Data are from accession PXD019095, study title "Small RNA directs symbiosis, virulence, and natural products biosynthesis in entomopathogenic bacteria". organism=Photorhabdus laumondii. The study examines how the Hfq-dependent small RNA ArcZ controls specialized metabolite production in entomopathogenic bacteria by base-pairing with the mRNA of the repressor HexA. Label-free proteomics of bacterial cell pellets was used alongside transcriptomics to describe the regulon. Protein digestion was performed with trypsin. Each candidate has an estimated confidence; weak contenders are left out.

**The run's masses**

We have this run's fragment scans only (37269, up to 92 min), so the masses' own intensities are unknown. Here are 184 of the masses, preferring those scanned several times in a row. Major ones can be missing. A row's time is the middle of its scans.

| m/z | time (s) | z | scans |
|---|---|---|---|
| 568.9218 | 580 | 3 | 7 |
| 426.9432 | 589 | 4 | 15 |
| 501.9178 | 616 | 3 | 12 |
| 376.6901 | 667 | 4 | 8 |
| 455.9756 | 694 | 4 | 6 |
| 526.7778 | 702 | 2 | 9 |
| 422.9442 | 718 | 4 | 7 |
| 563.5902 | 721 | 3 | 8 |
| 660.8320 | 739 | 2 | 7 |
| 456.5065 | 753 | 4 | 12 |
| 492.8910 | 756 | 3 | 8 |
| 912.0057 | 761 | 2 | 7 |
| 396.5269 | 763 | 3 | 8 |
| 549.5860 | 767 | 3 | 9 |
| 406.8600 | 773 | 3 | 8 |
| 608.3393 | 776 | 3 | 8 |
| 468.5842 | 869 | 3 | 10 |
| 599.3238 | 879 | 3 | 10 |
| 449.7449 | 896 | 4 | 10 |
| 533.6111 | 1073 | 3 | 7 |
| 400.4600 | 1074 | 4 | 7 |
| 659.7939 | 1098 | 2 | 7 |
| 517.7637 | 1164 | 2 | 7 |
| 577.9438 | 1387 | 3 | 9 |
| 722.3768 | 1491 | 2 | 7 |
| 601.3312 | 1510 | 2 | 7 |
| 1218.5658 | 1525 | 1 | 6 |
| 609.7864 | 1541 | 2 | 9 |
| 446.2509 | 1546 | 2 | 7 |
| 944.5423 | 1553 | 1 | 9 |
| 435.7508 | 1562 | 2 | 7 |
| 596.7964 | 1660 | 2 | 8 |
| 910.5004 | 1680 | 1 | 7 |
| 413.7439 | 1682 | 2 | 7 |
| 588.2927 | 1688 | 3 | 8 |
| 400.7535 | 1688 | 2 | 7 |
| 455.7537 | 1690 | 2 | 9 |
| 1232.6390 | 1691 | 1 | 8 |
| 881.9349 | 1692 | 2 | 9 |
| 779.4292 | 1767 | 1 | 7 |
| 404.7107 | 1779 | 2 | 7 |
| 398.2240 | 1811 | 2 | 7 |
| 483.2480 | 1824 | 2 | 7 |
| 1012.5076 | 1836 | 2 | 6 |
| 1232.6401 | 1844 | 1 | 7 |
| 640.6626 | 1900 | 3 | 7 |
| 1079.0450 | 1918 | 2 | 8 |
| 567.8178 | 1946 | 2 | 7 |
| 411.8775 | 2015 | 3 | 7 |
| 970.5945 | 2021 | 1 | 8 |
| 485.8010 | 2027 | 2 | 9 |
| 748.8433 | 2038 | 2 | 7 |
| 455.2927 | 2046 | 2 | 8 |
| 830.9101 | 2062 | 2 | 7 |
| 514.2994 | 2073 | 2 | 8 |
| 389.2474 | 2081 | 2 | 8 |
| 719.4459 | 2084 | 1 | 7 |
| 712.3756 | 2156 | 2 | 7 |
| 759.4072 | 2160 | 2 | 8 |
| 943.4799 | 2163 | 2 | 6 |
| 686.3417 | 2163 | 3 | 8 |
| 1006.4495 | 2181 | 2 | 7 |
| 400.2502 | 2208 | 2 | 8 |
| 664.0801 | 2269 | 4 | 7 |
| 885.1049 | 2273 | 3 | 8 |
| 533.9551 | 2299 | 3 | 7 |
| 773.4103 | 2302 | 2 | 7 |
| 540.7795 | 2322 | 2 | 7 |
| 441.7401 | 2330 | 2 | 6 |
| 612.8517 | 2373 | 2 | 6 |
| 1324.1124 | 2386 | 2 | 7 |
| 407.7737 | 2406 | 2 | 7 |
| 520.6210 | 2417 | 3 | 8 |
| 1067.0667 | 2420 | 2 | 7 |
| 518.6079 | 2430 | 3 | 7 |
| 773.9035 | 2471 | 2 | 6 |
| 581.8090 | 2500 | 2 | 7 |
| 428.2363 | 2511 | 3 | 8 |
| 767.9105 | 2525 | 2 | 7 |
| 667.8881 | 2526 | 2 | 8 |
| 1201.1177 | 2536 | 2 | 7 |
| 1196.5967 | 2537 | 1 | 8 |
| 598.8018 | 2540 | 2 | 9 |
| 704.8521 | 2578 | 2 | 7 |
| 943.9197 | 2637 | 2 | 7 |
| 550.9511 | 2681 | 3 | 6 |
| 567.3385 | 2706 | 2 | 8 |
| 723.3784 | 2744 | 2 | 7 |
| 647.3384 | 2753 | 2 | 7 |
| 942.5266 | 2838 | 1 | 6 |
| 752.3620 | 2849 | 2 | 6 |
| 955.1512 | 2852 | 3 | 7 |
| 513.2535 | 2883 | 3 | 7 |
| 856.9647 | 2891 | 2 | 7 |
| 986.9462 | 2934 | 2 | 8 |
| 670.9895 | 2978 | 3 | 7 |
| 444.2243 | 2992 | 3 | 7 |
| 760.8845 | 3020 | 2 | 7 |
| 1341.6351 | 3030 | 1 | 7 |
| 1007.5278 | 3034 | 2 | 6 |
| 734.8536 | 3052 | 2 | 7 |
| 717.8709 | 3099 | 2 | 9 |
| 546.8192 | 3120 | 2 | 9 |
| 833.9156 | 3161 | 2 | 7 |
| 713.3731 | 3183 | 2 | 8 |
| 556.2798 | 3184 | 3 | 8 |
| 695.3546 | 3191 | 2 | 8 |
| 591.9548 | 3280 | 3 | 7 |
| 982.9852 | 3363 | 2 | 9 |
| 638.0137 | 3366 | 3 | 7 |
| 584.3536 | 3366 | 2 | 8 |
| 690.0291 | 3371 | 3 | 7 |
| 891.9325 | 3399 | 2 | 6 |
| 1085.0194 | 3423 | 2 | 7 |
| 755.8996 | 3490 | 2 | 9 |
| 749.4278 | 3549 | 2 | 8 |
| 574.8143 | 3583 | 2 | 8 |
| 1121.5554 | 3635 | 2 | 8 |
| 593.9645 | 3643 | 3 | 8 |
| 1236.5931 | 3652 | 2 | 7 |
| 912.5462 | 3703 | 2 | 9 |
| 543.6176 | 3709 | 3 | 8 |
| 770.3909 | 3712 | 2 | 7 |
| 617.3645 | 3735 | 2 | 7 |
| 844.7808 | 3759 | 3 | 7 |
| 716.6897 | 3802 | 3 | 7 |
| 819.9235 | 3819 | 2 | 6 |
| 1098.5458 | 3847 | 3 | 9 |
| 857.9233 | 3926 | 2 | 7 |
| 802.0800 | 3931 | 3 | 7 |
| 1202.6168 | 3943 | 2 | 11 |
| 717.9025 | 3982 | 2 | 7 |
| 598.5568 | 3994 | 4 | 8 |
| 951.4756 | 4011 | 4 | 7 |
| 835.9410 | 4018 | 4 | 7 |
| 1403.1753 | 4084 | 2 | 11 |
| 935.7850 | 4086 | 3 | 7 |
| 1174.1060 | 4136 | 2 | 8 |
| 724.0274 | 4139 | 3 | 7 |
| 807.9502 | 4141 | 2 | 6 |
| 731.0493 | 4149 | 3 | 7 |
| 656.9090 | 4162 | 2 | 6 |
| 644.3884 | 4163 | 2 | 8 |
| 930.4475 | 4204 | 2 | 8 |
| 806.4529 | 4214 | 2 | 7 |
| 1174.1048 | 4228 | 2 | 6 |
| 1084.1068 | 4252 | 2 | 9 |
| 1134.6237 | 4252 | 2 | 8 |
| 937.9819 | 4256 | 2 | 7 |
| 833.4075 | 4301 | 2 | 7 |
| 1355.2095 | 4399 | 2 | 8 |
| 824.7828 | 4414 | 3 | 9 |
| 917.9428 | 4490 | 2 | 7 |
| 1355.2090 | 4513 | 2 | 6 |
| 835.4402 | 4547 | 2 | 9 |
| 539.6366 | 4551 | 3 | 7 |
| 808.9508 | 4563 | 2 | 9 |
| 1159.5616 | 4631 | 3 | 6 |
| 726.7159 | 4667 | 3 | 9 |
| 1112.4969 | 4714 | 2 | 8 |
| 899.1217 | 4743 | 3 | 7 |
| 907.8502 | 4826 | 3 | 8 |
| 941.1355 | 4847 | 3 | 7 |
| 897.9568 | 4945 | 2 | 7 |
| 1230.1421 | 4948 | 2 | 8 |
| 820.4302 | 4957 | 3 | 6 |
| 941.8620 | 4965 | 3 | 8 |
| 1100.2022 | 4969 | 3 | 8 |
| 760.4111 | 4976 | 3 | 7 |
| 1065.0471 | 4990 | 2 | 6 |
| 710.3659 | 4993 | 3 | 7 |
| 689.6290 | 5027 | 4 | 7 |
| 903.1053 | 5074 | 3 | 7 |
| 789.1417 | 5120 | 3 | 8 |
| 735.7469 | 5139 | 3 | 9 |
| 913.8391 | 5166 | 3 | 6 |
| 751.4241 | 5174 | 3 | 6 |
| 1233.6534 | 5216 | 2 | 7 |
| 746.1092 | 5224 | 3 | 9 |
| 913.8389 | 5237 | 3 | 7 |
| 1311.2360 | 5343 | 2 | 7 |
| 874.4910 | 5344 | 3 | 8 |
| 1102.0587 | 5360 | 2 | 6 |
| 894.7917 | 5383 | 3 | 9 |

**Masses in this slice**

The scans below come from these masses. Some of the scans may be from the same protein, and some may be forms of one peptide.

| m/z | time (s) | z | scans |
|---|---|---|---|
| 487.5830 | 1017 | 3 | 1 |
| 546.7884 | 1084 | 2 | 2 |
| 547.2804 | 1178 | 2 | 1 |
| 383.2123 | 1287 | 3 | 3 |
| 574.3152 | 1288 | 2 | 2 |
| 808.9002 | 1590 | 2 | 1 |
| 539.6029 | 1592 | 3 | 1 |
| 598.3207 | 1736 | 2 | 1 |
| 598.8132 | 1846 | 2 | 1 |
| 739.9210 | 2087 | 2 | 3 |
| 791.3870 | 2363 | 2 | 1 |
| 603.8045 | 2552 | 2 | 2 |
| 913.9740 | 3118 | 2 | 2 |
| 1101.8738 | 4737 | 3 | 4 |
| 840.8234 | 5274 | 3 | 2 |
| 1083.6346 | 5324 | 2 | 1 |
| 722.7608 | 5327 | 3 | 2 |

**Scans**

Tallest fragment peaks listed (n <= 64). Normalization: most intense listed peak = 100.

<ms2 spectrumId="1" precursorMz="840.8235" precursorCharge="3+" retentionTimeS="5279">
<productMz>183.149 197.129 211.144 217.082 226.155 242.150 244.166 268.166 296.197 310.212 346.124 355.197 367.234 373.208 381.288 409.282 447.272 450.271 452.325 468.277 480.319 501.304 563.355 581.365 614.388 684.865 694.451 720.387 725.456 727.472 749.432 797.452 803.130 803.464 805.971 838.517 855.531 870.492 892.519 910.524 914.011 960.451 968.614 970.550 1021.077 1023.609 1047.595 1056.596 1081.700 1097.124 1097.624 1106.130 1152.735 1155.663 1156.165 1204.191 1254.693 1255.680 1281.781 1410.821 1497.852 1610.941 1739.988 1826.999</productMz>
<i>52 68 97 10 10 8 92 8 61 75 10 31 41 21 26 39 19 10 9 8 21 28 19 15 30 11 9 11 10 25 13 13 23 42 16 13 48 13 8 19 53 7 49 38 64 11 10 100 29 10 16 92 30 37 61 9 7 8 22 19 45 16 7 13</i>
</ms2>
Candidate: LPVVATLSELSEEALIQILKEPK (confidence 0.99)
Source protein: ATP-dependent Clp protease ATP-binding subunit ClpX (clpX, Q7N0L4)
Peak identities: y2 244.166, y3 373.208, y4 501.304, y5 614.388, y6 727.472, y7 855.531, y8 968.614, y9 1081.700, y10 1152.735, y11 1281.781, y12 1410.821, y13 1497.852, y13(2+) 749.432, y14 1610.941, y14(2+) 805.971, y15 1739.988, y15(2+) 870.492, y16 1826.999, y16(2+) 914.011, y17(2+) 970.550, y18(2+) 1021.077, y19(2+) 1056.596, y20(2+) 1106.130, y21(2+) 1155.663, y22(2+) 1204.191, y22(3+) 803.130, b2 211.144, b3 310.212, b4 409.282, b5 480.319, b6 581.365, b7 694.451, b9 910.524, b10 1023.609, y2-18 226.155, y3-18 355.197, y4-18(2+) 242.150, y14-17(2+) 797.452, y19-18(2+) 1047.595, y20-18(2+) 1097.124, y20-17(2+) 1097.624, b6-18 563.355, b9-18 892.519, a2 183.149, a4 381.288, a5 452.325, internal PV 197.129, internal SE 217.082, internal PVV 296.197, internal SEE 346.124, internal PVVA 367.234, internal LKEP 468.277, y22(3+)+i 803.464, y21(2+)+i 1156.165

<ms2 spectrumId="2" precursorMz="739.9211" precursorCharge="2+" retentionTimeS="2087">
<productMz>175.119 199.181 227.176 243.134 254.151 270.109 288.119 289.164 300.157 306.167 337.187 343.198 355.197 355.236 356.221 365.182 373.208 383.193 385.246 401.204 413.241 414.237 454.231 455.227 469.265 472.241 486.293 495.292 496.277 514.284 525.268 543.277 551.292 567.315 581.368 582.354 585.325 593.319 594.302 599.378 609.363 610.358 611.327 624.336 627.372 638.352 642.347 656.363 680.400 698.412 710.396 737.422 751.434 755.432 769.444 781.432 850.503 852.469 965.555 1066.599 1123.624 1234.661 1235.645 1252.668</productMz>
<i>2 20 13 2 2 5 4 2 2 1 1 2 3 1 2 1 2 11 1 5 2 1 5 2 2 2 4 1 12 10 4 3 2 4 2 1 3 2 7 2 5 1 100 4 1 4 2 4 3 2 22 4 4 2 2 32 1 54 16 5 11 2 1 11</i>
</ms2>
Candidate: LIEGTIAAVPPQGGR (confidence 0.99)
Source protein: ATP-dependent Clp protease ATP-binding subunit ClpX (clpX, Q7N0L4)
Peak identities: y1 175.119, y3 289.164, y6 611.327, y7 710.396, y8 781.432, y9 852.469, y11 1066.599, y12 1123.624, y13 1252.668, b2 227.176, b3 356.221, b4 413.241, b5 514.284, b6 627.372, b7 698.412, b8 769.444, y6-17 594.302, y13-18 1234.661, y13-17 1235.645, b5-18 496.277, b6-18 609.363, b7-18 680.400, b8-18 751.434, b9-18 850.503, a2 199.181, a4 385.246, a5 486.293, a6 599.378, internal IE 243.134, internal EGT-18 270.109, internal EGT 288.119, internal IEG 300.157, internal GTIA 343.198, internal IAAV 355.236, internal IEGT 401.204, b6-18+i 610.358

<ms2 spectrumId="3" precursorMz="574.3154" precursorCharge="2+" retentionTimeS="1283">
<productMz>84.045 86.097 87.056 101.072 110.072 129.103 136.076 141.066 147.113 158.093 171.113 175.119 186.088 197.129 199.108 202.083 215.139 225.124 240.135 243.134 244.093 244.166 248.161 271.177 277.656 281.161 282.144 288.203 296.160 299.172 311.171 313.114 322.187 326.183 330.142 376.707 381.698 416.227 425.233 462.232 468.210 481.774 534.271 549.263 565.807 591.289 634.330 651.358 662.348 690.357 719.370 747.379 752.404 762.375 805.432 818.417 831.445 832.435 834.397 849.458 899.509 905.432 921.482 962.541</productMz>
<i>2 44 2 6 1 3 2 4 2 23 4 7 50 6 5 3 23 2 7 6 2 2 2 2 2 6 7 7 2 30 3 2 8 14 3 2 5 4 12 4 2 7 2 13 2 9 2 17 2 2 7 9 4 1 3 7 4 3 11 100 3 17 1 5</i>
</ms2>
Candidate: NALPTPHEIR (confidence 0.99)
Source protein: ATP-dependent Clp protease ATP-binding subunit ClpX (clpX, Q7N0L4)
Peak identities: y1 175.119, y2 288.203, y5 651.358, y5(2+) 326.183, y6 752.404, y6(2+) 376.707, y7 849.458, y7(2+) 425.233, y8 962.541, y8(2+) 481.774, b2 186.088, b3 299.172, y5-17 634.330, y7-18 831.445, y7-17 832.435, y7-18(2+) 416.227, b3-18 281.161, b3-17 282.144, a1 87.056, a2 158.093, a3 271.177, parent-17(2+) 565.807, internal PT-28 171.113, internal PT 199.108, internal PTP 296.160, immonium E-18 84.045, immonium L/I 86.097, immonium H 110.072
Probable co-eluting peptide: EIADGLSSAER, charge 2, m/z 574.28; its peaks: b2 243.134, y4 462.232, y5 549.263, y6 662.348, y7 719.370, y8 834.397, y9 905.432

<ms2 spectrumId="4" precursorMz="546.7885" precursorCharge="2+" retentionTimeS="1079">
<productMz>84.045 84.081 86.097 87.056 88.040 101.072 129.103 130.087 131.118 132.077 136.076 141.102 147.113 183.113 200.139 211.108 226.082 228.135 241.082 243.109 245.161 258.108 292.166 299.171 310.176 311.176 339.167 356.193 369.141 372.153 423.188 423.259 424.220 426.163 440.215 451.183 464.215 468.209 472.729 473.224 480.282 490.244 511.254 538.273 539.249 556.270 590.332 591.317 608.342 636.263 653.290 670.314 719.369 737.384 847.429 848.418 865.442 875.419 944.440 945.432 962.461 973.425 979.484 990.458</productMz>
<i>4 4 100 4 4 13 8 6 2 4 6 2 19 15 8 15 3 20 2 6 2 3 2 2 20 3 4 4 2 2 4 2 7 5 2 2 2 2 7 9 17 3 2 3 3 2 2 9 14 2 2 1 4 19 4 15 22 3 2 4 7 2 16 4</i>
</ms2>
Candidate: LNQEQGLYK (confidence 0.99)
Source protein: Killer protein of pyocin s3 (GPY51_13220, A0A6L9JLV3)
Peak identities: y1 147.113, y2 310.176, y3 423.259, y4 480.282, y5 608.342, y6 737.384, y7 865.442, y8 979.484, y8(2+) 490.244, b2 228.135, b3 356.193, b6 670.314, y1-18 129.103, y1-17 130.087, y2-18 292.166, y5-17 591.317, y6-18 719.369, y7-18 847.429, y7-17 848.418, y7-18(2+) 424.220, y8-17 962.461, b2-17 211.108, b3-17 339.167, b4-17 468.209, b6-17 653.290, a2 200.139, parent-17(2+) 538.273, internal NQ 243.109, internal QE 258.108, internal QGL 299.171, internal NQE 372.153, immonium E-18 84.045, immonium K-17 84.081, immonium L/I 86.097, immonium N 87.056, immonium Q 101.072, immonium Y 136.076, y2+i 311.176

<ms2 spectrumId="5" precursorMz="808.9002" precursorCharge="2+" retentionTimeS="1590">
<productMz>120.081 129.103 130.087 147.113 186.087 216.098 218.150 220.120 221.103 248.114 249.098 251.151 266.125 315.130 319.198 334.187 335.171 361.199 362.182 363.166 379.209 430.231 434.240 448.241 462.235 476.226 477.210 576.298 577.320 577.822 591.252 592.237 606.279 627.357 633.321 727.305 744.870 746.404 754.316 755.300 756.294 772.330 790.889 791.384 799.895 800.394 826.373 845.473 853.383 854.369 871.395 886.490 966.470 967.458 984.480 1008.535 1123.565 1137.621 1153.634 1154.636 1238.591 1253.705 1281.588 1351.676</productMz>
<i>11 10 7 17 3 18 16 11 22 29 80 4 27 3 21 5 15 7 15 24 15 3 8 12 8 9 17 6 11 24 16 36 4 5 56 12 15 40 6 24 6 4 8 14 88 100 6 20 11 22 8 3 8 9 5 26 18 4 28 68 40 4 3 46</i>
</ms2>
Candidate: QHLDDYVIGQETAK (confidence 0.99)
Source protein: ATP-dependent Clp protease ATP-binding subunit ClpX (clpX, Q7N0L4)
Peak identities: y1 147.113, y2 218.150, y3 319.198, y4 448.241, y5 576.298, y6 633.321, y7 746.404, y8 845.473, y9 1008.535, y10 1123.565, y11 1238.591, y12 1351.676, y13(2+) 744.870, b2 266.125, b3 379.209, b6 772.330, b7 871.395, b8 984.480, y1-18 129.103, y1-17 130.087, y4-18 430.231, b2-18 248.114, b2-17 249.098, b3-18 361.199, b3-17 362.182, b4-18 476.226, b4-17 477.210, b5-18 591.252, b5-17 592.237, b6-18 754.316, b6-17 755.300, b7-18 853.383, b7-17 854.369, b8-18 966.470, b8-17 967.458, b11-17 1281.588, parent-18(2+) 799.895, parent-17(2+) 800.394, internal GQ 186.087, internal HL 251.151, internal GQE 315.130, b6-17+i 756.294
Probable co-eluting peptide: SGAFVPGIRPGEQTAK, charge 2, m/z 807.93; its peaks: b3 216.098, b4 363.166, b5 462.235, y11 1153.634

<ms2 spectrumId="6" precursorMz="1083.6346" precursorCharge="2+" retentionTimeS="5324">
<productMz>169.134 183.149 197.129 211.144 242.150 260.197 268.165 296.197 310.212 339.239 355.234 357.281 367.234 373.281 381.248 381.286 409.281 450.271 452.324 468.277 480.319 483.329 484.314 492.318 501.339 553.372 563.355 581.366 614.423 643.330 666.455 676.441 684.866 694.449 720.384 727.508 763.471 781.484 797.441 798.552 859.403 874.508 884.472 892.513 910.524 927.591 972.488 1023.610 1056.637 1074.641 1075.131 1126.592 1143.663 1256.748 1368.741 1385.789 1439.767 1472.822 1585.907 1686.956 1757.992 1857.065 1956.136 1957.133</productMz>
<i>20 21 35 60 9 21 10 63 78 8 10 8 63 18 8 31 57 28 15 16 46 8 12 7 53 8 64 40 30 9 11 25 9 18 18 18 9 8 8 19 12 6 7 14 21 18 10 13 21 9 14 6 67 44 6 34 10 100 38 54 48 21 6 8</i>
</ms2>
Compared with scan 1, this peptide measures about 354.19 Da lighter. The peaks in common include scan 1's b2, b3, b4, b5, b6, b7, b9 and b10. Shifted by that mass: that scan's y5 to 260.197 (y2 here), y6 to 373.281 (y3 here), y7 to 501.339 (y4 here), y8 to 614.423 (y5 here), y9 to 727.508 (y6 here).
Candidate: LPVVATLSELSEEALIQILK (confidence 0.99)
Source protein: ATP-dependent Clp protease ATP-binding subunit ClpX (clpX, Q7N0L4)
Peak identities: y2 260.197, y3 373.281, y4 501.339, y5 614.423, y6 727.508, y7 798.552, y8 927.591, y9 1056.637, y10 1143.663, y11 1256.748, y12 1385.789, y13 1472.822, y14 1585.907, y15 1686.956, y16 1757.992, y17 1857.065, y18 1956.136, b2 211.144, b3 310.212, b4 409.281, b5 480.319, b6 581.366, b7 694.449, b8 781.484, b9 910.524, b10 1023.610, b14 1439.767, y4-18 483.329, y4-17 484.314, b6-18 563.355, b7-18 676.441, b8-18 763.471, b9-18 892.513, a2 183.149, a4 381.286, a5 452.324, a6 553.372, a7 666.455, parent-18(2+) 1074.641, parent-17(2+) 1075.131, internal PV-28 169.134, internal PV 197.129, internal IQ 242.150, internal PVV 296.197, internal LIQ 355.234, internal PVVA 367.234, internal PVVAT 468.277, y18+i 1957.133

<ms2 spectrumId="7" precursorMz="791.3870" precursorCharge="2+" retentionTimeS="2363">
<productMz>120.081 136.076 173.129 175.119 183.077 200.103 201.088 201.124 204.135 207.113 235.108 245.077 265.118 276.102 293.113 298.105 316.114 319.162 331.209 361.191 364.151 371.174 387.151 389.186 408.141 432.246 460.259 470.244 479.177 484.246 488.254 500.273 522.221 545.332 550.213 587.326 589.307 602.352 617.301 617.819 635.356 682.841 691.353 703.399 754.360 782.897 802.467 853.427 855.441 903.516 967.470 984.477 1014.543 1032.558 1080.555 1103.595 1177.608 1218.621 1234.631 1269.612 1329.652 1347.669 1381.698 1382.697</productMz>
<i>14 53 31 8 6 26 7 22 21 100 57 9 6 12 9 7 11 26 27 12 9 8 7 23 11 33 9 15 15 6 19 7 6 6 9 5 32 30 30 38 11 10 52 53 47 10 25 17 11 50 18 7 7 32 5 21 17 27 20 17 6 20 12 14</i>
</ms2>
Candidate: unknown
Seems to contain ions of: SIFGPLNVHGNDGVR, charge 2, m/z 791.41; its peaks: y1 175.119, b2 201.124, y3 331.209, y6 617.301, y7 754.360, y8 853.427, y9 967.470, y10 1080.555, y11 1177.608, y12 1234.631, y13 1381.698

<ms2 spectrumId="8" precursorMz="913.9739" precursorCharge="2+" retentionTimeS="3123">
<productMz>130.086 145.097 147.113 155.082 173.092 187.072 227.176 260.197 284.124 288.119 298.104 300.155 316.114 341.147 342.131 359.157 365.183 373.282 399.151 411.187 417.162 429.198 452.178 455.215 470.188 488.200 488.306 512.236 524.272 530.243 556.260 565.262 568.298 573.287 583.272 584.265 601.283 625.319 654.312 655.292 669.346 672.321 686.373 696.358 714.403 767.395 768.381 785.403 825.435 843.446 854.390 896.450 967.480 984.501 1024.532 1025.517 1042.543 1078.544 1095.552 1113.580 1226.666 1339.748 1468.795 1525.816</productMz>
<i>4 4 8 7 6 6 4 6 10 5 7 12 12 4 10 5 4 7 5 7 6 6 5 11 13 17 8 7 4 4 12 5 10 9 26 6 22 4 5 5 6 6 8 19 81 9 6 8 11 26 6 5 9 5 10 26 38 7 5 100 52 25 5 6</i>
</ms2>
Candidate: ATEGELLAQAEPEDLIK (confidence 0.99)
Source protein: ATP-dependent Clp protease ATP-binding subunit ClpX (clpX, Q7N0L4)
Peak identities: y1 147.113, y2 260.197, y3 373.282, y4 488.306, y6 714.403, y7 843.446, y9 1042.543, y11 1226.666, y12 1339.748, y13 1468.795, y14 1525.816, b2 173.092, b4 359.157, b5 488.200, b6 601.283, b8 785.403, b10 984.501, y1-17 130.086, y7-18 825.435, y9-18 1024.532, y9-17 1025.517, b2-18 155.082, b3-18 284.124, b4-18 341.147, b5-18 470.188, b6-18 583.272, b7-18 696.358, b8-18 767.395, b10-17 967.480, a2 145.097, a6 573.287, internal EG 187.072, internal LL 227.176, internal TEG 288.119, internal EGE-18 298.104, internal GEL 300.155, internal EGE 316.114, internal PED 342.131, internal TEGE 417.162, internal EGEL 429.198, internal PEDL 455.215, internal PEDLI 568.298

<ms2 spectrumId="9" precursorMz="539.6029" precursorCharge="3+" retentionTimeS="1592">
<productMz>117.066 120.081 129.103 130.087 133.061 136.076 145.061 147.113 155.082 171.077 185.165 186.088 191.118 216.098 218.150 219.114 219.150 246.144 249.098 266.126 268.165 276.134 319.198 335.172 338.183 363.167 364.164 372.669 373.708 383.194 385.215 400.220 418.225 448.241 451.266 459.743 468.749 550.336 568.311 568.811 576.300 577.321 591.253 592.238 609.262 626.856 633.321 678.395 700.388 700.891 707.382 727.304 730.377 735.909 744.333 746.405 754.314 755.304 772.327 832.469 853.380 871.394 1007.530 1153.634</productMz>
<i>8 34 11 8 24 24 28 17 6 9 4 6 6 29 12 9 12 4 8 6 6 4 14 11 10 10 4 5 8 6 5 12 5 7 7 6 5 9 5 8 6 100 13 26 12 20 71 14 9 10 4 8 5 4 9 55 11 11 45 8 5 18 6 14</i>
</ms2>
Same neutral mass as scan 5, at another charge and at about the same time. The peaks in common include scan 5's b7, y1, y2, y3, y4, y5, y6 and y7.
Candidate: QHLDDYVIGQETAK (confidence 0.99)
Source protein: ATP-dependent Clp protease ATP-binding subunit ClpX (clpX, Q7N0L4)
Peak identities: y1 147.113, y2 218.150, y3 319.198, y4 448.241, y5 576.300, y6 633.321, y7 746.405, y7(2+) 373.708, b2 266.126, b5 609.262, b6 772.327, b7 871.394, y1-18 129.103, y1-17 130.087, b2-17 249.098, b5-18 591.253, b5-17 592.238, b6-18 754.314, b6-17 755.304, b7-18 853.380, a6 744.333, internal GQ 186.088, immonium Y 136.076
Probable co-eluting peptide: SGAFVPGIRPGEQTAK, charge 3, m/z 538.96; its peaks: b2 145.061, b3 216.098, b4 363.167, y7 730.377, y11 1153.634

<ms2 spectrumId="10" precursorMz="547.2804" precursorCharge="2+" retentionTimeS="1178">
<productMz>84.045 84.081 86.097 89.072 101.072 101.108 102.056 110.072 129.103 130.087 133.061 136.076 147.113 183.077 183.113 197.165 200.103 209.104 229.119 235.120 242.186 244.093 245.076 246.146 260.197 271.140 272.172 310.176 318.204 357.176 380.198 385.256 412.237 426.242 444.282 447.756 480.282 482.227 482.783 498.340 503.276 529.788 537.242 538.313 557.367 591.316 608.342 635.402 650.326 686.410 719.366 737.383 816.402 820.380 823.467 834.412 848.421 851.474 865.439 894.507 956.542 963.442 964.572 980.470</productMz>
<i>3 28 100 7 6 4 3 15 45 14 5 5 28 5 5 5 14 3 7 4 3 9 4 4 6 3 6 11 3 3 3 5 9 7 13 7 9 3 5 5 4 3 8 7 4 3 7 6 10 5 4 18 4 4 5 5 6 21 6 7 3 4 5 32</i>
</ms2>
Against scan 4, the neutral mass is about 0.98 Da heavier. Shared peaks include scan 4's y1, y2, y4, y5, y6 and y7. Shifted by that mass: that scan's b2 to 229.119, b3 to 357.176, y8 to 980.470.
Candidate: LN[+0.9840]QEQGLYK (confidence 0.99)
Source protein: Killer protein of pyocin s3 (GPY51_13220, A0A6L9JLV3)
Peak identities: y1 147.113, y2 310.176, y4 480.282, y5 608.342, y6 737.383, y7 865.439, y8 980.470, b2 229.119, b3 357.176, y1-18 129.103, y1-17 130.087, y5-17 591.316, y6-18 719.366, y7-17 848.421, y8-17 963.442, y8-17(2+) 482.227, internal N[+0.9840]Q 244.093, immonium E-18 84.045, immonium K-17 84.081, immonium L/I 86.097, immonium Q 101.072, immonium K 101.108, immonium E 102.056, immonium Y 136.076

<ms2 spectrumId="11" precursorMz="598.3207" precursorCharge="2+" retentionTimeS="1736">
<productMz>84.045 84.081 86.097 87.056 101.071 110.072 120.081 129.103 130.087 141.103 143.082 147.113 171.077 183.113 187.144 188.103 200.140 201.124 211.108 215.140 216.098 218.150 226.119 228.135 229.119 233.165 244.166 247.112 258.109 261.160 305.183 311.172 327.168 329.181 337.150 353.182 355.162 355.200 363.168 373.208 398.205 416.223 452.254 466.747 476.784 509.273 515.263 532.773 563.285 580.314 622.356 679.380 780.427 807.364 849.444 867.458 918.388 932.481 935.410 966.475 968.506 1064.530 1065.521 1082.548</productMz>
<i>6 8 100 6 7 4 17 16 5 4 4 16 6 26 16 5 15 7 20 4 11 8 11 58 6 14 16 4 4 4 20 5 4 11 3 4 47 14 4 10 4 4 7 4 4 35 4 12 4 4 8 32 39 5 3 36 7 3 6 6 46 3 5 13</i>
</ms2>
Candidate: LNTSTGIGFSAK (confidence 0.99)
Source protein: ATP-dependent Clp protease ATP-binding subunit ClpX (clpX, Q7N0L4)
Peak identities: y1 147.113, y2 218.150, y3 305.183, y4 452.254, y5 509.273, y6 622.356, y7 679.380, y8 780.427, y9 867.458, y10 968.506, y11 1082.548, b2 228.135, b3 329.181, y1-18 129.103, y1-17 130.087, y2-17 201.124, y9-18 849.444, y11-18 1064.530, y11-17 1065.521, y11-18(2+) 532.773, b2-17 211.108, b3-18 311.172, b4-18 398.205, a2 200.140, internal NT-28 188.103, internal NT 216.098, internal GFSA 363.168, immonium K-17 84.081, immonium L/I 86.097, immonium N 87.056, immonium F 120.081

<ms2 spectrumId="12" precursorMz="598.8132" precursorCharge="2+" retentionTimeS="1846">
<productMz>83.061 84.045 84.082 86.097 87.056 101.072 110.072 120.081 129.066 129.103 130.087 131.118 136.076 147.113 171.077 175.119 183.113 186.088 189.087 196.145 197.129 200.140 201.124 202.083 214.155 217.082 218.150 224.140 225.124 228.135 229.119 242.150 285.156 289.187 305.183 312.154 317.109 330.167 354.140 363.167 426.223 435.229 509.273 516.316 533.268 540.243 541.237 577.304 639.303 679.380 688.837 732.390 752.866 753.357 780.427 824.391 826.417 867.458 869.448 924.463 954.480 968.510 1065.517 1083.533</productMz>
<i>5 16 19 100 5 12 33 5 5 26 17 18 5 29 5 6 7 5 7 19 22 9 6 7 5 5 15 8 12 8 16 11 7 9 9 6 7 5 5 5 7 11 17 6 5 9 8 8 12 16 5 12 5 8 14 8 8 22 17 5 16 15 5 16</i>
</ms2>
Compared with scan 11, the neutral mass is about 0.99 Da heavier. Shared peaks include that scan's y1, y2, y3, y5, y7, y8, y9 and y10. Shifted by that mass: that scan's b2 to 229.119, b3 to 330.167, y11 to 1083.533.
Candidate: LN[+0.9840]TSTGIGFSAK (confidence 0.98)
Source protein: ATP-dependent Clp protease ATP-binding subunit ClpX (clpX, Q7N0L4)
Peak identities: y1 147.113, y2 218.150, y3 305.183, y5 509.273, y7 679.380, y8 780.427, y9 867.458, y10 968.510, y11 1083.533, b2 229.119, b3 330.167, y1-18 129.103, y1-17 130.087, y2-18 200.140, y4-17 435.229, y11-18 1065.517, y11-18(2+) 533.268, b3-18 312.154, a2 201.124, internal TS-18 171.077, internal TS 189.087, internal N[+0.9840]T 217.082, internal GIG 228.135, internal GFSA 363.167, immonium K-17 84.082, immonium L/I 86.097, immonium F 120.081

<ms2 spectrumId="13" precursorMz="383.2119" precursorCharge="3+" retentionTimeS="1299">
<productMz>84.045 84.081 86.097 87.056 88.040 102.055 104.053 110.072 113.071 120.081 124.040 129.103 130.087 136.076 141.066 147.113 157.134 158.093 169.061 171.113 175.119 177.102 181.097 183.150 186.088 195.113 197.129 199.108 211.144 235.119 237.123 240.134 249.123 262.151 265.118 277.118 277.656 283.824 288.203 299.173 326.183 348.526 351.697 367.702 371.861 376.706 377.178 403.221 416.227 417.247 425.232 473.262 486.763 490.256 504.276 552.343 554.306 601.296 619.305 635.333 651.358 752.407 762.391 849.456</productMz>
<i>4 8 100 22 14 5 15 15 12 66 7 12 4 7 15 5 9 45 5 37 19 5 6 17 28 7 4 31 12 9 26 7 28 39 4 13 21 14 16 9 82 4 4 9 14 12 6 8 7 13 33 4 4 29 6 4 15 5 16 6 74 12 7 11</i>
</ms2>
Same neutral mass as scan 3, in a different charge state and at about the same time. Shared peaks include scan 3's y1, y2, y5, y5(2+), y6, y6(2+), y7 and y7(2+).
Candidate: NALPTPHEIR (confidence 0.99)
Source protein: ATP-dependent Clp protease ATP-binding subunit ClpX (clpX, Q7N0L4)
Peak identities: y1 175.119, y2 288.203, y3 417.247, y4 554.306, y4(2+) 277.656, y5 651.358, y5(2+) 326.183, y6 752.407, y6(2+) 376.706, y7 849.456, y7(2+) 425.232, y7(3+) 283.824, b2 186.088, b3 299.173, y6-18(2+) 367.702, y7-18(2+) 416.227, y8-17(2+) 473.262, b2-17 169.061, a1 87.056, a2 158.093, internal PT-28 171.113, internal PT-18 181.097, internal LP-28 183.150, internal PT 199.108, internal LP 211.144, internal PH 235.119, immonium E-18 84.045, immonium L/I 86.097, immonium E 102.055, immonium H 110.072

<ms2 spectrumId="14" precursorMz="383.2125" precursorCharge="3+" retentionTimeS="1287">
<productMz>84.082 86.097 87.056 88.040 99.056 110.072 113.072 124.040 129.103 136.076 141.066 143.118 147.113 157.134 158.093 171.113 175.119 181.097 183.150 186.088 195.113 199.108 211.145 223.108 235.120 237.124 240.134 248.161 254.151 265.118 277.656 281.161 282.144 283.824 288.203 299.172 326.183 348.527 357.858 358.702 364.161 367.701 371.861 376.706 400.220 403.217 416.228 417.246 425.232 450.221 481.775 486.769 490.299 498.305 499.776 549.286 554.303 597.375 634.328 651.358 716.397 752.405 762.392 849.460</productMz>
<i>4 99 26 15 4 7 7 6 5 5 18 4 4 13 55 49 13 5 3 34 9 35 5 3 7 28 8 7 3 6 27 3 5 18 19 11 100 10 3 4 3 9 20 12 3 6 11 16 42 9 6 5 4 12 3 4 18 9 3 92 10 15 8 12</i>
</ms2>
The same neutral mass as scan 3, in a different charge state and at about the same time. The peaks in common include scan 3's y2, y5, y5(2+), y6, y6(2+), y7, y7(2+) and y8(2+).
Candidate: NALPTPHEIR (confidence 0.99)
Source protein: ATP-dependent Clp protease ATP-binding subunit ClpX (clpX, Q7N0L4)
Peak identities: y1 175.119, y2 288.203, y3 417.246, y4 554.303, y4(2+) 277.656, y5 651.358, y5(2+) 326.183, y6 752.405, y6(2+) 376.706, y7 849.460, y7(2+) 425.232, y7(3+) 283.824, y8(2+) 481.775, b2 186.088, b3 299.172, y3-17 400.220, y5-17 634.328, y6-18(2+) 367.701, y7-18(2+) 416.228, b3-18 281.161, b3-17 282.144, a1 87.056, a2 158.093, internal PT-28 171.113, internal PT-18 181.097, internal LP-28 183.150, internal PT 199.108, internal LP 211.145, internal PH 235.120, internal PHE 364.161, immonium L/I 86.097, immonium H 110.072

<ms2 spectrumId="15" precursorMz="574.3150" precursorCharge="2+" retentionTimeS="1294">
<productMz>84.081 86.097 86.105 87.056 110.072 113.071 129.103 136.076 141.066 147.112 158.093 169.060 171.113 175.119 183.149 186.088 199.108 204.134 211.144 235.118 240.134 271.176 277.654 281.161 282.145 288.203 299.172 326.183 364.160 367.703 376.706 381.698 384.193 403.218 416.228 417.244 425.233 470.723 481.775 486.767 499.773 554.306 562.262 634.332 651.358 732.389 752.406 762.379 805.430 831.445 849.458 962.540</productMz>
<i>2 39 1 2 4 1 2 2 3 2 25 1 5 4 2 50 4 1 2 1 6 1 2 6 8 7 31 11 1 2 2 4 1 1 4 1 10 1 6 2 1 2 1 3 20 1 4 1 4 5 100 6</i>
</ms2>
The same neutral mass as scan 14, at another charge and at about the same time. The peaks in common include that scan's y4, y5, y5(2+), y6, y6(2+), y7, y7(2+) and y8(2+).
Candidate: NALPTPHEIR (confidence 0.99)
Source protein: ATP-dependent Clp protease ATP-binding subunit ClpX (clpX, Q7N0L4)
Peak identities: y1 175.119, y2 288.203, y3 417.244, y4 554.306, y5 651.358, y5(2+) 326.183, y6 752.406, y6(2+) 376.706, y7 849.458, y7(2+) 425.233, y8 962.540, y8(2+) 481.775, b2 186.088, b3 299.172, y5-17 634.332, y6-18(2+) 367.703, y7-18 831.445, y7-18(2+) 416.228, b2-17 169.060, b3-18 281.161, b3-17 282.145, a1 87.056, a2 158.093, a3 271.176, internal PT-28 171.113, internal LP-28 183.149, internal PT 199.108, internal LP 211.144, internal PH 235.118, internal PHE 364.160, internal PTPHE 562.262, immonium L/I 86.097, immonium H 110.072

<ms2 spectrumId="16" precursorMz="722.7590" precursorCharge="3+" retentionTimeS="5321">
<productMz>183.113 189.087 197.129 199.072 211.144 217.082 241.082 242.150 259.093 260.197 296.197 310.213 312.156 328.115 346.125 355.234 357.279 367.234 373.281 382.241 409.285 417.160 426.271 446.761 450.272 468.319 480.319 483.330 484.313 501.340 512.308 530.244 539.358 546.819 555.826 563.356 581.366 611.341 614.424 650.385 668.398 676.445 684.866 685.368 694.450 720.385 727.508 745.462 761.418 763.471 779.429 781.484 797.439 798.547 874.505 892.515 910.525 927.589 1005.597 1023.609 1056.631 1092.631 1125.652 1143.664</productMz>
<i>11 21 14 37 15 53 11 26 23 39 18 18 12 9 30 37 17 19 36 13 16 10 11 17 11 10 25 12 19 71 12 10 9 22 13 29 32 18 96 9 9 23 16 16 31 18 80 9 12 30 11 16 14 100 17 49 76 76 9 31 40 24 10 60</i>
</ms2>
Same neutral mass as scan 6, in a different charge state and at about the same time. Recurring here: that scan's y3, y4, y5, y6, y7, y8, y9 and y10.
Candidate: LPVVATLSELSEEALIQILK (confidence 0.95)
Source protein: ATP-dependent Clp protease ATP-binding subunit ClpX (clpX, Q7N0L4)
Peak identities: y2 260.197, y3 373.281, y4 501.340, y5 614.424, y6 727.508, y7 798.547, y8 927.589, y9 1056.631, y10 1143.664, b2 211.144, b3 310.213, b4 409.285, b5 480.319, b6 581.366, b7 694.450, b8 781.484, b9 910.525, b10 1023.609, y4-18 483.330, y4-17 484.313, y10-18 1125.652, b6-18 563.356, b7-18 676.445, b8-18 763.471, b9-18 892.515, b10-18 1005.597, b11-18 1092.631, internal SE-28 189.087, internal PV 197.129, internal SE-18 199.072, internal SE 217.082, internal EE-18 241.082, internal IQ 242.150, internal EE 259.093, internal PVV 296.197, internal SEE-18 328.115, internal SEE 346.125, internal LIQ 355.234, internal PVVA 367.234, internal SEEA 417.160, internal ALIQ 426.271, internal LIQI 468.319

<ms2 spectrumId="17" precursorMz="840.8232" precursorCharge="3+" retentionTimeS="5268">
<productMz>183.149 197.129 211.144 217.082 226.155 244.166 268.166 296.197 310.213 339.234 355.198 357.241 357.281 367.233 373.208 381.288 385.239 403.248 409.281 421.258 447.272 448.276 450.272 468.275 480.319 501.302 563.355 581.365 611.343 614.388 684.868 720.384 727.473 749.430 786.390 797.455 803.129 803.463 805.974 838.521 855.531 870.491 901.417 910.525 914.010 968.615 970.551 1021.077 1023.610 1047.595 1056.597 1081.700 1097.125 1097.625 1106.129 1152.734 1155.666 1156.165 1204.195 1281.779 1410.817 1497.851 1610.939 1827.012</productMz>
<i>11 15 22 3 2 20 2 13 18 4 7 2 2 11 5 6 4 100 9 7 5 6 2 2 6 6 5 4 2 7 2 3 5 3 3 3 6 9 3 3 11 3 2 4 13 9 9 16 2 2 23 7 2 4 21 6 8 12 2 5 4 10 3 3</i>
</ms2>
The same precursor as scan 1 and at about the same time. The peaks in common include scan 1's y16(2+), y17(2+), y18(2+), y19(2+), y20(2+), y21(2+), y22(2+) and y22(3+).
Candidate: LPVVATLSELSEEALIQILKEPK (confidence 0.99)
Source protein: ATP-dependent Clp protease ATP-binding subunit ClpX (clpX, Q7N0L4)
Peak identities: y2 244.166, y3 373.208, y4 501.302, y5 614.388, y6 727.473, y7 855.531, y8 968.615, y9 1081.700, y10 1152.734, y11 1281.779, y12 1410.817, y13 1497.851, y13(2+) 749.430, y14 1610.939, y14(2+) 805.974, y15(2+) 870.491, y16 1827.012, y16(2+) 914.010, y17(2+) 970.551, y18(2+) 1021.077, y19(2+) 1056.597, y20(2+) 1106.129, y21(2+) 1155.666, y22(2+) 1204.195, y22(3+) 803.129, b2 211.144, b3 310.213, b4 409.281, b5 480.319, b6 581.365, b9 910.525, b10 1023.610, y2-18 226.155, y3-18 355.198, y14-17(2+) 797.455, y19-18(2+) 1047.595, y20-18(2+) 1097.125, y20-17(2+) 1097.625, b6-18 563.355, a2 183.149, a4 381.288, internal PV 197.129, internal SE 217.082, internal PVV 296.197, internal PVVA 367.233, internal VATL 385.239, internal LKEP 468.275, y22(3+)+i 803.463, y21(2+)+i 1156.165

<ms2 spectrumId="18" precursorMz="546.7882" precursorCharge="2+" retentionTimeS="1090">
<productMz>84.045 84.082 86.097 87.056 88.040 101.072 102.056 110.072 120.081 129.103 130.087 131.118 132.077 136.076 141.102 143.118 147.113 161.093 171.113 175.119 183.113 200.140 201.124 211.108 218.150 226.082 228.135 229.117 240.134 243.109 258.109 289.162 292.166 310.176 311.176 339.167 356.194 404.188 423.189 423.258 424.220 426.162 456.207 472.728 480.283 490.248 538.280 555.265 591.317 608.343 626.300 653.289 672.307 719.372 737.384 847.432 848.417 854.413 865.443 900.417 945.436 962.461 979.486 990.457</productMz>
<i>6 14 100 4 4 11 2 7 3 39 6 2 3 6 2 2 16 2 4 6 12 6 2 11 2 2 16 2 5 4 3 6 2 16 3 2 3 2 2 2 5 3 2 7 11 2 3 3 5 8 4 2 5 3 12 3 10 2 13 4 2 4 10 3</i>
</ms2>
Same precursor as scan 4 and at about the same time. The peaks in common include scan 4's y2, y3, y4, y5, y6, y7, y8 and y8(2+).
Candidate: LNQEQGLYK (confidence 0.99)
Source protein: Killer protein of pyocin s3 (GPY51_13220, A0A6L9JLV3)
Peak identities: y1 147.113, y2 310.176, y3 423.258, y4 480.283, y5 608.343, y6 737.384, y7 865.443, y8 979.486, y8(2+) 490.248, b2 228.135, b3 356.194, y1-18 129.103, y1-17 130.087, y2-18 292.166, y5-17 591.317, y6-18 719.372, y7-18 847.432, y7-17 848.417, y7-18(2+) 424.220, y8-17 962.461, b2-17 211.108, b3-17 339.167, b6-17 653.289, a2 200.140, parent-17(2+) 538.280, internal GL-28 143.118, internal GL 171.113, internal NQ 243.109, internal QE 258.109, immonium E-18 84.045, immonium K-17 84.082, immonium L/I 86.097, immonium N 87.056, immonium Q 101.072, immonium E 102.056, immonium Y 136.076, y2+i 311.176

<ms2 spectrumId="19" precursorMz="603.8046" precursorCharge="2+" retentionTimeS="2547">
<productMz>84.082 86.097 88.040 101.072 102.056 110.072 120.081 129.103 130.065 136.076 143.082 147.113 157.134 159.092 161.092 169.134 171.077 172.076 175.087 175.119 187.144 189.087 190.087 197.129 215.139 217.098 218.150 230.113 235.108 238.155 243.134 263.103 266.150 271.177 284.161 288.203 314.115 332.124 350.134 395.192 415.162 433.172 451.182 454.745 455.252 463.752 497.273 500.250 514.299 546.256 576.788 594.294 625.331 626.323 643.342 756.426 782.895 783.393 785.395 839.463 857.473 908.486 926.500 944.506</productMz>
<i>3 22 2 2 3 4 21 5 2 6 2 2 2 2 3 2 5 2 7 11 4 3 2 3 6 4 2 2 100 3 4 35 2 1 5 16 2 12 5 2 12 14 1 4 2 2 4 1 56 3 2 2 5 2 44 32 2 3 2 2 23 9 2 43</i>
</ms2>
Candidate: DFSTIEPELR (confidence 0.99)
Source protein: Killer protein of pyocin s3 (GPY51_13220, A0A6L9JLV3)
Peak identities: y1 175.119, y2 288.203, y4 514.299, y5 643.342, y6 756.426, y7 857.473, y8 944.506, b2 263.103, b3 350.134, b4 451.182, y2-17 271.177, y4-17 497.273, y5-18 625.331, y7-18 839.463, y8-18 926.500, y8-18(2+) 463.752, b3-18 332.124, b4-18 433.172, b5-18 546.256, a1 88.040, a2 235.108, internal ST-28 161.092, internal ST-18 171.077, internal TI-28 187.144, internal ST 189.087, internal TI-18 197.129, internal TI 215.139, internal IE 243.134, immonium L/I 86.097, immonium E 102.056, immonium F 120.081

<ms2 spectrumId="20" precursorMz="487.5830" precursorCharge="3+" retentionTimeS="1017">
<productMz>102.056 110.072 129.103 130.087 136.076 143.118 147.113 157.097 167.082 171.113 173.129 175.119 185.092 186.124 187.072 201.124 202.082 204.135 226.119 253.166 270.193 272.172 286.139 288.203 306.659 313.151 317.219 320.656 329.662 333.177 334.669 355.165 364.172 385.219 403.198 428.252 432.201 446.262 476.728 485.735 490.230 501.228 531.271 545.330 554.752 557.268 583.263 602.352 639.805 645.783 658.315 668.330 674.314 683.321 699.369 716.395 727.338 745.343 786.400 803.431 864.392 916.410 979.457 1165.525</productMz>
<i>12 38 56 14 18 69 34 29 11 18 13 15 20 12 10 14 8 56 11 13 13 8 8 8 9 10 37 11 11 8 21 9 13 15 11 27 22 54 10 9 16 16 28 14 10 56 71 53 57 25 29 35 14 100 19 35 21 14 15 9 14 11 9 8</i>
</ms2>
Candidate: LRN[+0.9840]GDTSNGVELGK (confidence 0.98)
Source protein: ATP-dependent Clp protease ATP-binding subunit ClpX (clpX, Q7N0L4)
Peak identities: y1 147.113, y2 204.135, y3 317.219, y4 446.262, y5 545.330, y6 602.352, y7 716.395, y8 803.431, b2 270.193, b3 385.219, b5 557.268, b6 658.315, b6(2+) 329.662, b7 745.343, b9 916.410, y1-18 129.103, y1-17 130.087, y2-18 186.124, y4-18 428.252, y7-17 699.369, y8-17 786.400, b2-17 253.166, b6-18(2+) 320.656, b7-18 727.338, b7-18(2+) 364.172, internal LG-28 143.118, internal GV 157.097, internal LG 171.113, internal SN 202.082, internal GVE 286.139, immonium E 102.056

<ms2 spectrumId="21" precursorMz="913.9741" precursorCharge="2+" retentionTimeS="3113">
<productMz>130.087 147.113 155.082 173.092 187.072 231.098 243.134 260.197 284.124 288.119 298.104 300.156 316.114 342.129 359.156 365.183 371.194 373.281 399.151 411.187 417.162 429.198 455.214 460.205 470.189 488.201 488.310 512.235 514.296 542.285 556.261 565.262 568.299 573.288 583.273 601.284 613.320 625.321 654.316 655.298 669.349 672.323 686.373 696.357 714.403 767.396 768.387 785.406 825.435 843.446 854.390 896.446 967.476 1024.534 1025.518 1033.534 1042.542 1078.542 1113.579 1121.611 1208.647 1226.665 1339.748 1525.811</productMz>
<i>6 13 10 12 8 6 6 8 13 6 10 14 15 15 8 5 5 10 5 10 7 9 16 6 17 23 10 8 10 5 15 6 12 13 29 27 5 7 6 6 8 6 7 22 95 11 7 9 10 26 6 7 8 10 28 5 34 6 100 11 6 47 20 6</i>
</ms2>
The same precursor as scan 8 and at about the same time. Recurring here: scan 8's y3, y4, y6, y7, y9, y11, y12 and y14.
Candidate: ATEGELLAQAEPEDLIK (confidence 0.99)
Source protein: ATP-dependent Clp protease ATP-binding subunit ClpX (clpX, Q7N0L4)
Peak identities: y1 147.113, y2 260.197, y3 373.281, y4 488.310, y6 714.403, y7 843.446, y9 1042.542, y11 1226.665, y12 1339.748, y14 1525.811, b2 173.092, b4 359.156, b5 488.201, b6 601.284, b8 785.406, y1-17 130.087, y7-18 825.435, y9-18 1024.534, y9-17 1025.518, y11-18 1208.647, b2-18 155.082, b3-18 284.124, b5-18 470.189, b6-18 583.273, b7-18 696.357, b8-18 767.396, b10-17 967.476, a5 460.205, a6 573.288, internal EG 187.072, internal TE 231.098, internal EL 243.134, internal TEG 288.119, internal EGE-18 298.104, internal GEL 300.156, internal EGE 316.114, internal PED 342.129, internal TEGE 417.162, internal EGEL 429.198, internal PEDL 455.214, internal PEDLI 568.299, b8-18+i 768.387

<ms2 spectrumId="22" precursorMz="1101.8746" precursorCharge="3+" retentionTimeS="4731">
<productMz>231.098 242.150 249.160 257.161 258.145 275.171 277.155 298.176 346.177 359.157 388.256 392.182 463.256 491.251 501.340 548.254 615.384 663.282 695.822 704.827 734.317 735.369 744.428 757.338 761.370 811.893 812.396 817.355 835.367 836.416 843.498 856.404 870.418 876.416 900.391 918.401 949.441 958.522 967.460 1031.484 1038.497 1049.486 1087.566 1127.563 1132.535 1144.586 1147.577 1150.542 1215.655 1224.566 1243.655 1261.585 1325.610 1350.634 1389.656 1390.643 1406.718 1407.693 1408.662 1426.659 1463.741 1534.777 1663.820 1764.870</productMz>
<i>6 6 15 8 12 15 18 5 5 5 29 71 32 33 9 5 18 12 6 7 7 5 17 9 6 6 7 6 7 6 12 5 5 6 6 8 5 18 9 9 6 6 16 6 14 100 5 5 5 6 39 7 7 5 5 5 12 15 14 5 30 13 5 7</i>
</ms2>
Candidate: YLDVPFTMADATTLTEAGYVGEDVENIIQK (confidence 0.99)
Source protein: ATP-dependent Clp protease ATP-binding subunit ClpX (clpX, Q7N0L4)
Peak identities: y2 275.171, y3 388.256, y4 501.340, y5 615.384, y6 744.428, y7 843.498, y8 958.522, y9 1087.566, y10 1144.586, y11 1243.655, y12 1406.718, y13 1463.741, y14 1534.777, y15 1663.820, y16 1764.870, b2 277.155, b3 392.182, b4 491.251, b6 735.369, b7 836.416, b8 967.460, b9 1038.497, b11 1224.566, b12 1325.610, b13 1426.659, y2-18 257.161, y2-17 258.145, y10-17 1127.563, a2 249.160, a4 463.256, internal TE 231.098, internal IQ 242.150, internal PFT 346.177, internal ADAT 359.157, internal PFTMA 548.254, internal PFTMAD 663.282

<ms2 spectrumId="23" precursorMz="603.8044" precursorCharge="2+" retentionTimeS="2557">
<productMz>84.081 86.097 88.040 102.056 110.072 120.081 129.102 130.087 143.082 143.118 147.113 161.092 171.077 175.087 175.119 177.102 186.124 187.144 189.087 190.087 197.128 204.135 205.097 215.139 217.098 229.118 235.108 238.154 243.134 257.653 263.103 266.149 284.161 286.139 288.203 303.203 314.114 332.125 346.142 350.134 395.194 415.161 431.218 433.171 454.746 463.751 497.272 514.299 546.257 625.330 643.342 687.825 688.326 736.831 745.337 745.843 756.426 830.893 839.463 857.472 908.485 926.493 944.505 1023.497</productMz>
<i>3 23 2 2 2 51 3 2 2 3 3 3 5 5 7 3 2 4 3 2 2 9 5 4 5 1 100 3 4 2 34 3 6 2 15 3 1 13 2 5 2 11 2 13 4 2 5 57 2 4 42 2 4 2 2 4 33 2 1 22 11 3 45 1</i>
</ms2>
The same precursor as scan 19 and at about the same time. Recurring here: that scan's b3, y1, y2, y4, y5, y6, y7 and y8.
Candidate: DFSTIEPELR (confidence 0.99)
Source protein: Killer protein of pyocin s3 (GPY51_13220, A0A6L9JLV3)
Peak identities: y1 175.119, y2 288.203, y4 514.299, y5 643.342, y6 756.426, y7 857.472, y8 944.505, b2 263.103, b3 350.134, y4-17 497.272, y5-18 625.330, y7-18 839.463, y8-18 926.493, y8-18(2+) 463.751, b3-18 332.125, b4-18 433.171, b5-18 546.257, a1 88.040, a2 235.108, internal ST-28 161.092, internal ST-18 171.077, internal TI-28 187.144, internal ST 189.087, internal TI-18 197.128, internal TI 215.139, internal IE 243.134, internal STIE 431.218, immonium L/I 86.097, immonium E 102.056, immonium F 120.081

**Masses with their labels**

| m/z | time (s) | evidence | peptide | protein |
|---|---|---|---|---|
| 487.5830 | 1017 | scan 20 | LRN[+0.9840]GDTSNGVELGK | clpX |
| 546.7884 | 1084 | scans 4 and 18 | LNQEQGLYK | Killer protein of pyocin s3 (A0A6L9JLV3) |
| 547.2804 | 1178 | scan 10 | LN[+0.9840]QEQGLYK | Killer protein of pyocin s3 (A0A6L9JLV3) |
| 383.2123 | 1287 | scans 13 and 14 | NALPTPHEIR | clpX |
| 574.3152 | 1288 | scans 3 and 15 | NALPTPHEIR | clpX |
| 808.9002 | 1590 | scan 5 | QHLDDYVIGQETAK | clpX |
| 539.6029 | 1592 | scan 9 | QHLDDYVIGQETAK | clpX |
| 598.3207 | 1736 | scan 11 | LNTSTGIGFSAK | clpX |
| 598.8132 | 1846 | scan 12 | LN[+0.9840]TSTGIGFSAK | clpX |
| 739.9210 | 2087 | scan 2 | LIEGTIAAVPPQGGR | clpX |
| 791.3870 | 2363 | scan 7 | unknown | - |
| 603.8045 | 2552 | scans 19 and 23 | DFSTIEPELR | Killer protein of pyocin s3 (A0A6L9JLV3) |
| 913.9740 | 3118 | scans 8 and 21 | ATEGELLAQAEPEDLIK | clpX |
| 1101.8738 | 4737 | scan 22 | YLDVPFTMADATTLTEAGYVGEDVENIIQK | clpX |
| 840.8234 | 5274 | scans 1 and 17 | LPVVATLSELSEEALIQILKEPK | clpX |
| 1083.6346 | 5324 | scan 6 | LPVVATLSELSEEALIQILK | clpX |
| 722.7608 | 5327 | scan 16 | LPVVATLSELSEEALIQILK | clpX |

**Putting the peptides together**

- Scans 1, 2, 3, 5, 6, 8, 9, 11, 12, 13, 14, 15, 16, 17, 20, 21 and 22: 9 peptides of ATP-dependent Clp protease ATP-binding subunit ClpX (clpX, Q7N0L4). These scans cover residues 62-85, 99-112, 135-164, 214-228, 262-273, 281-297 and 308-330 of its 423 residues.
- Scans 4, 10, 18, 19 and 23: 2 peptides of Killer protein of pyocin s3 (GPY51_13220, A0A6L9JLV3). These scans cover residues 517-526 and 545-553 of its 553 residues.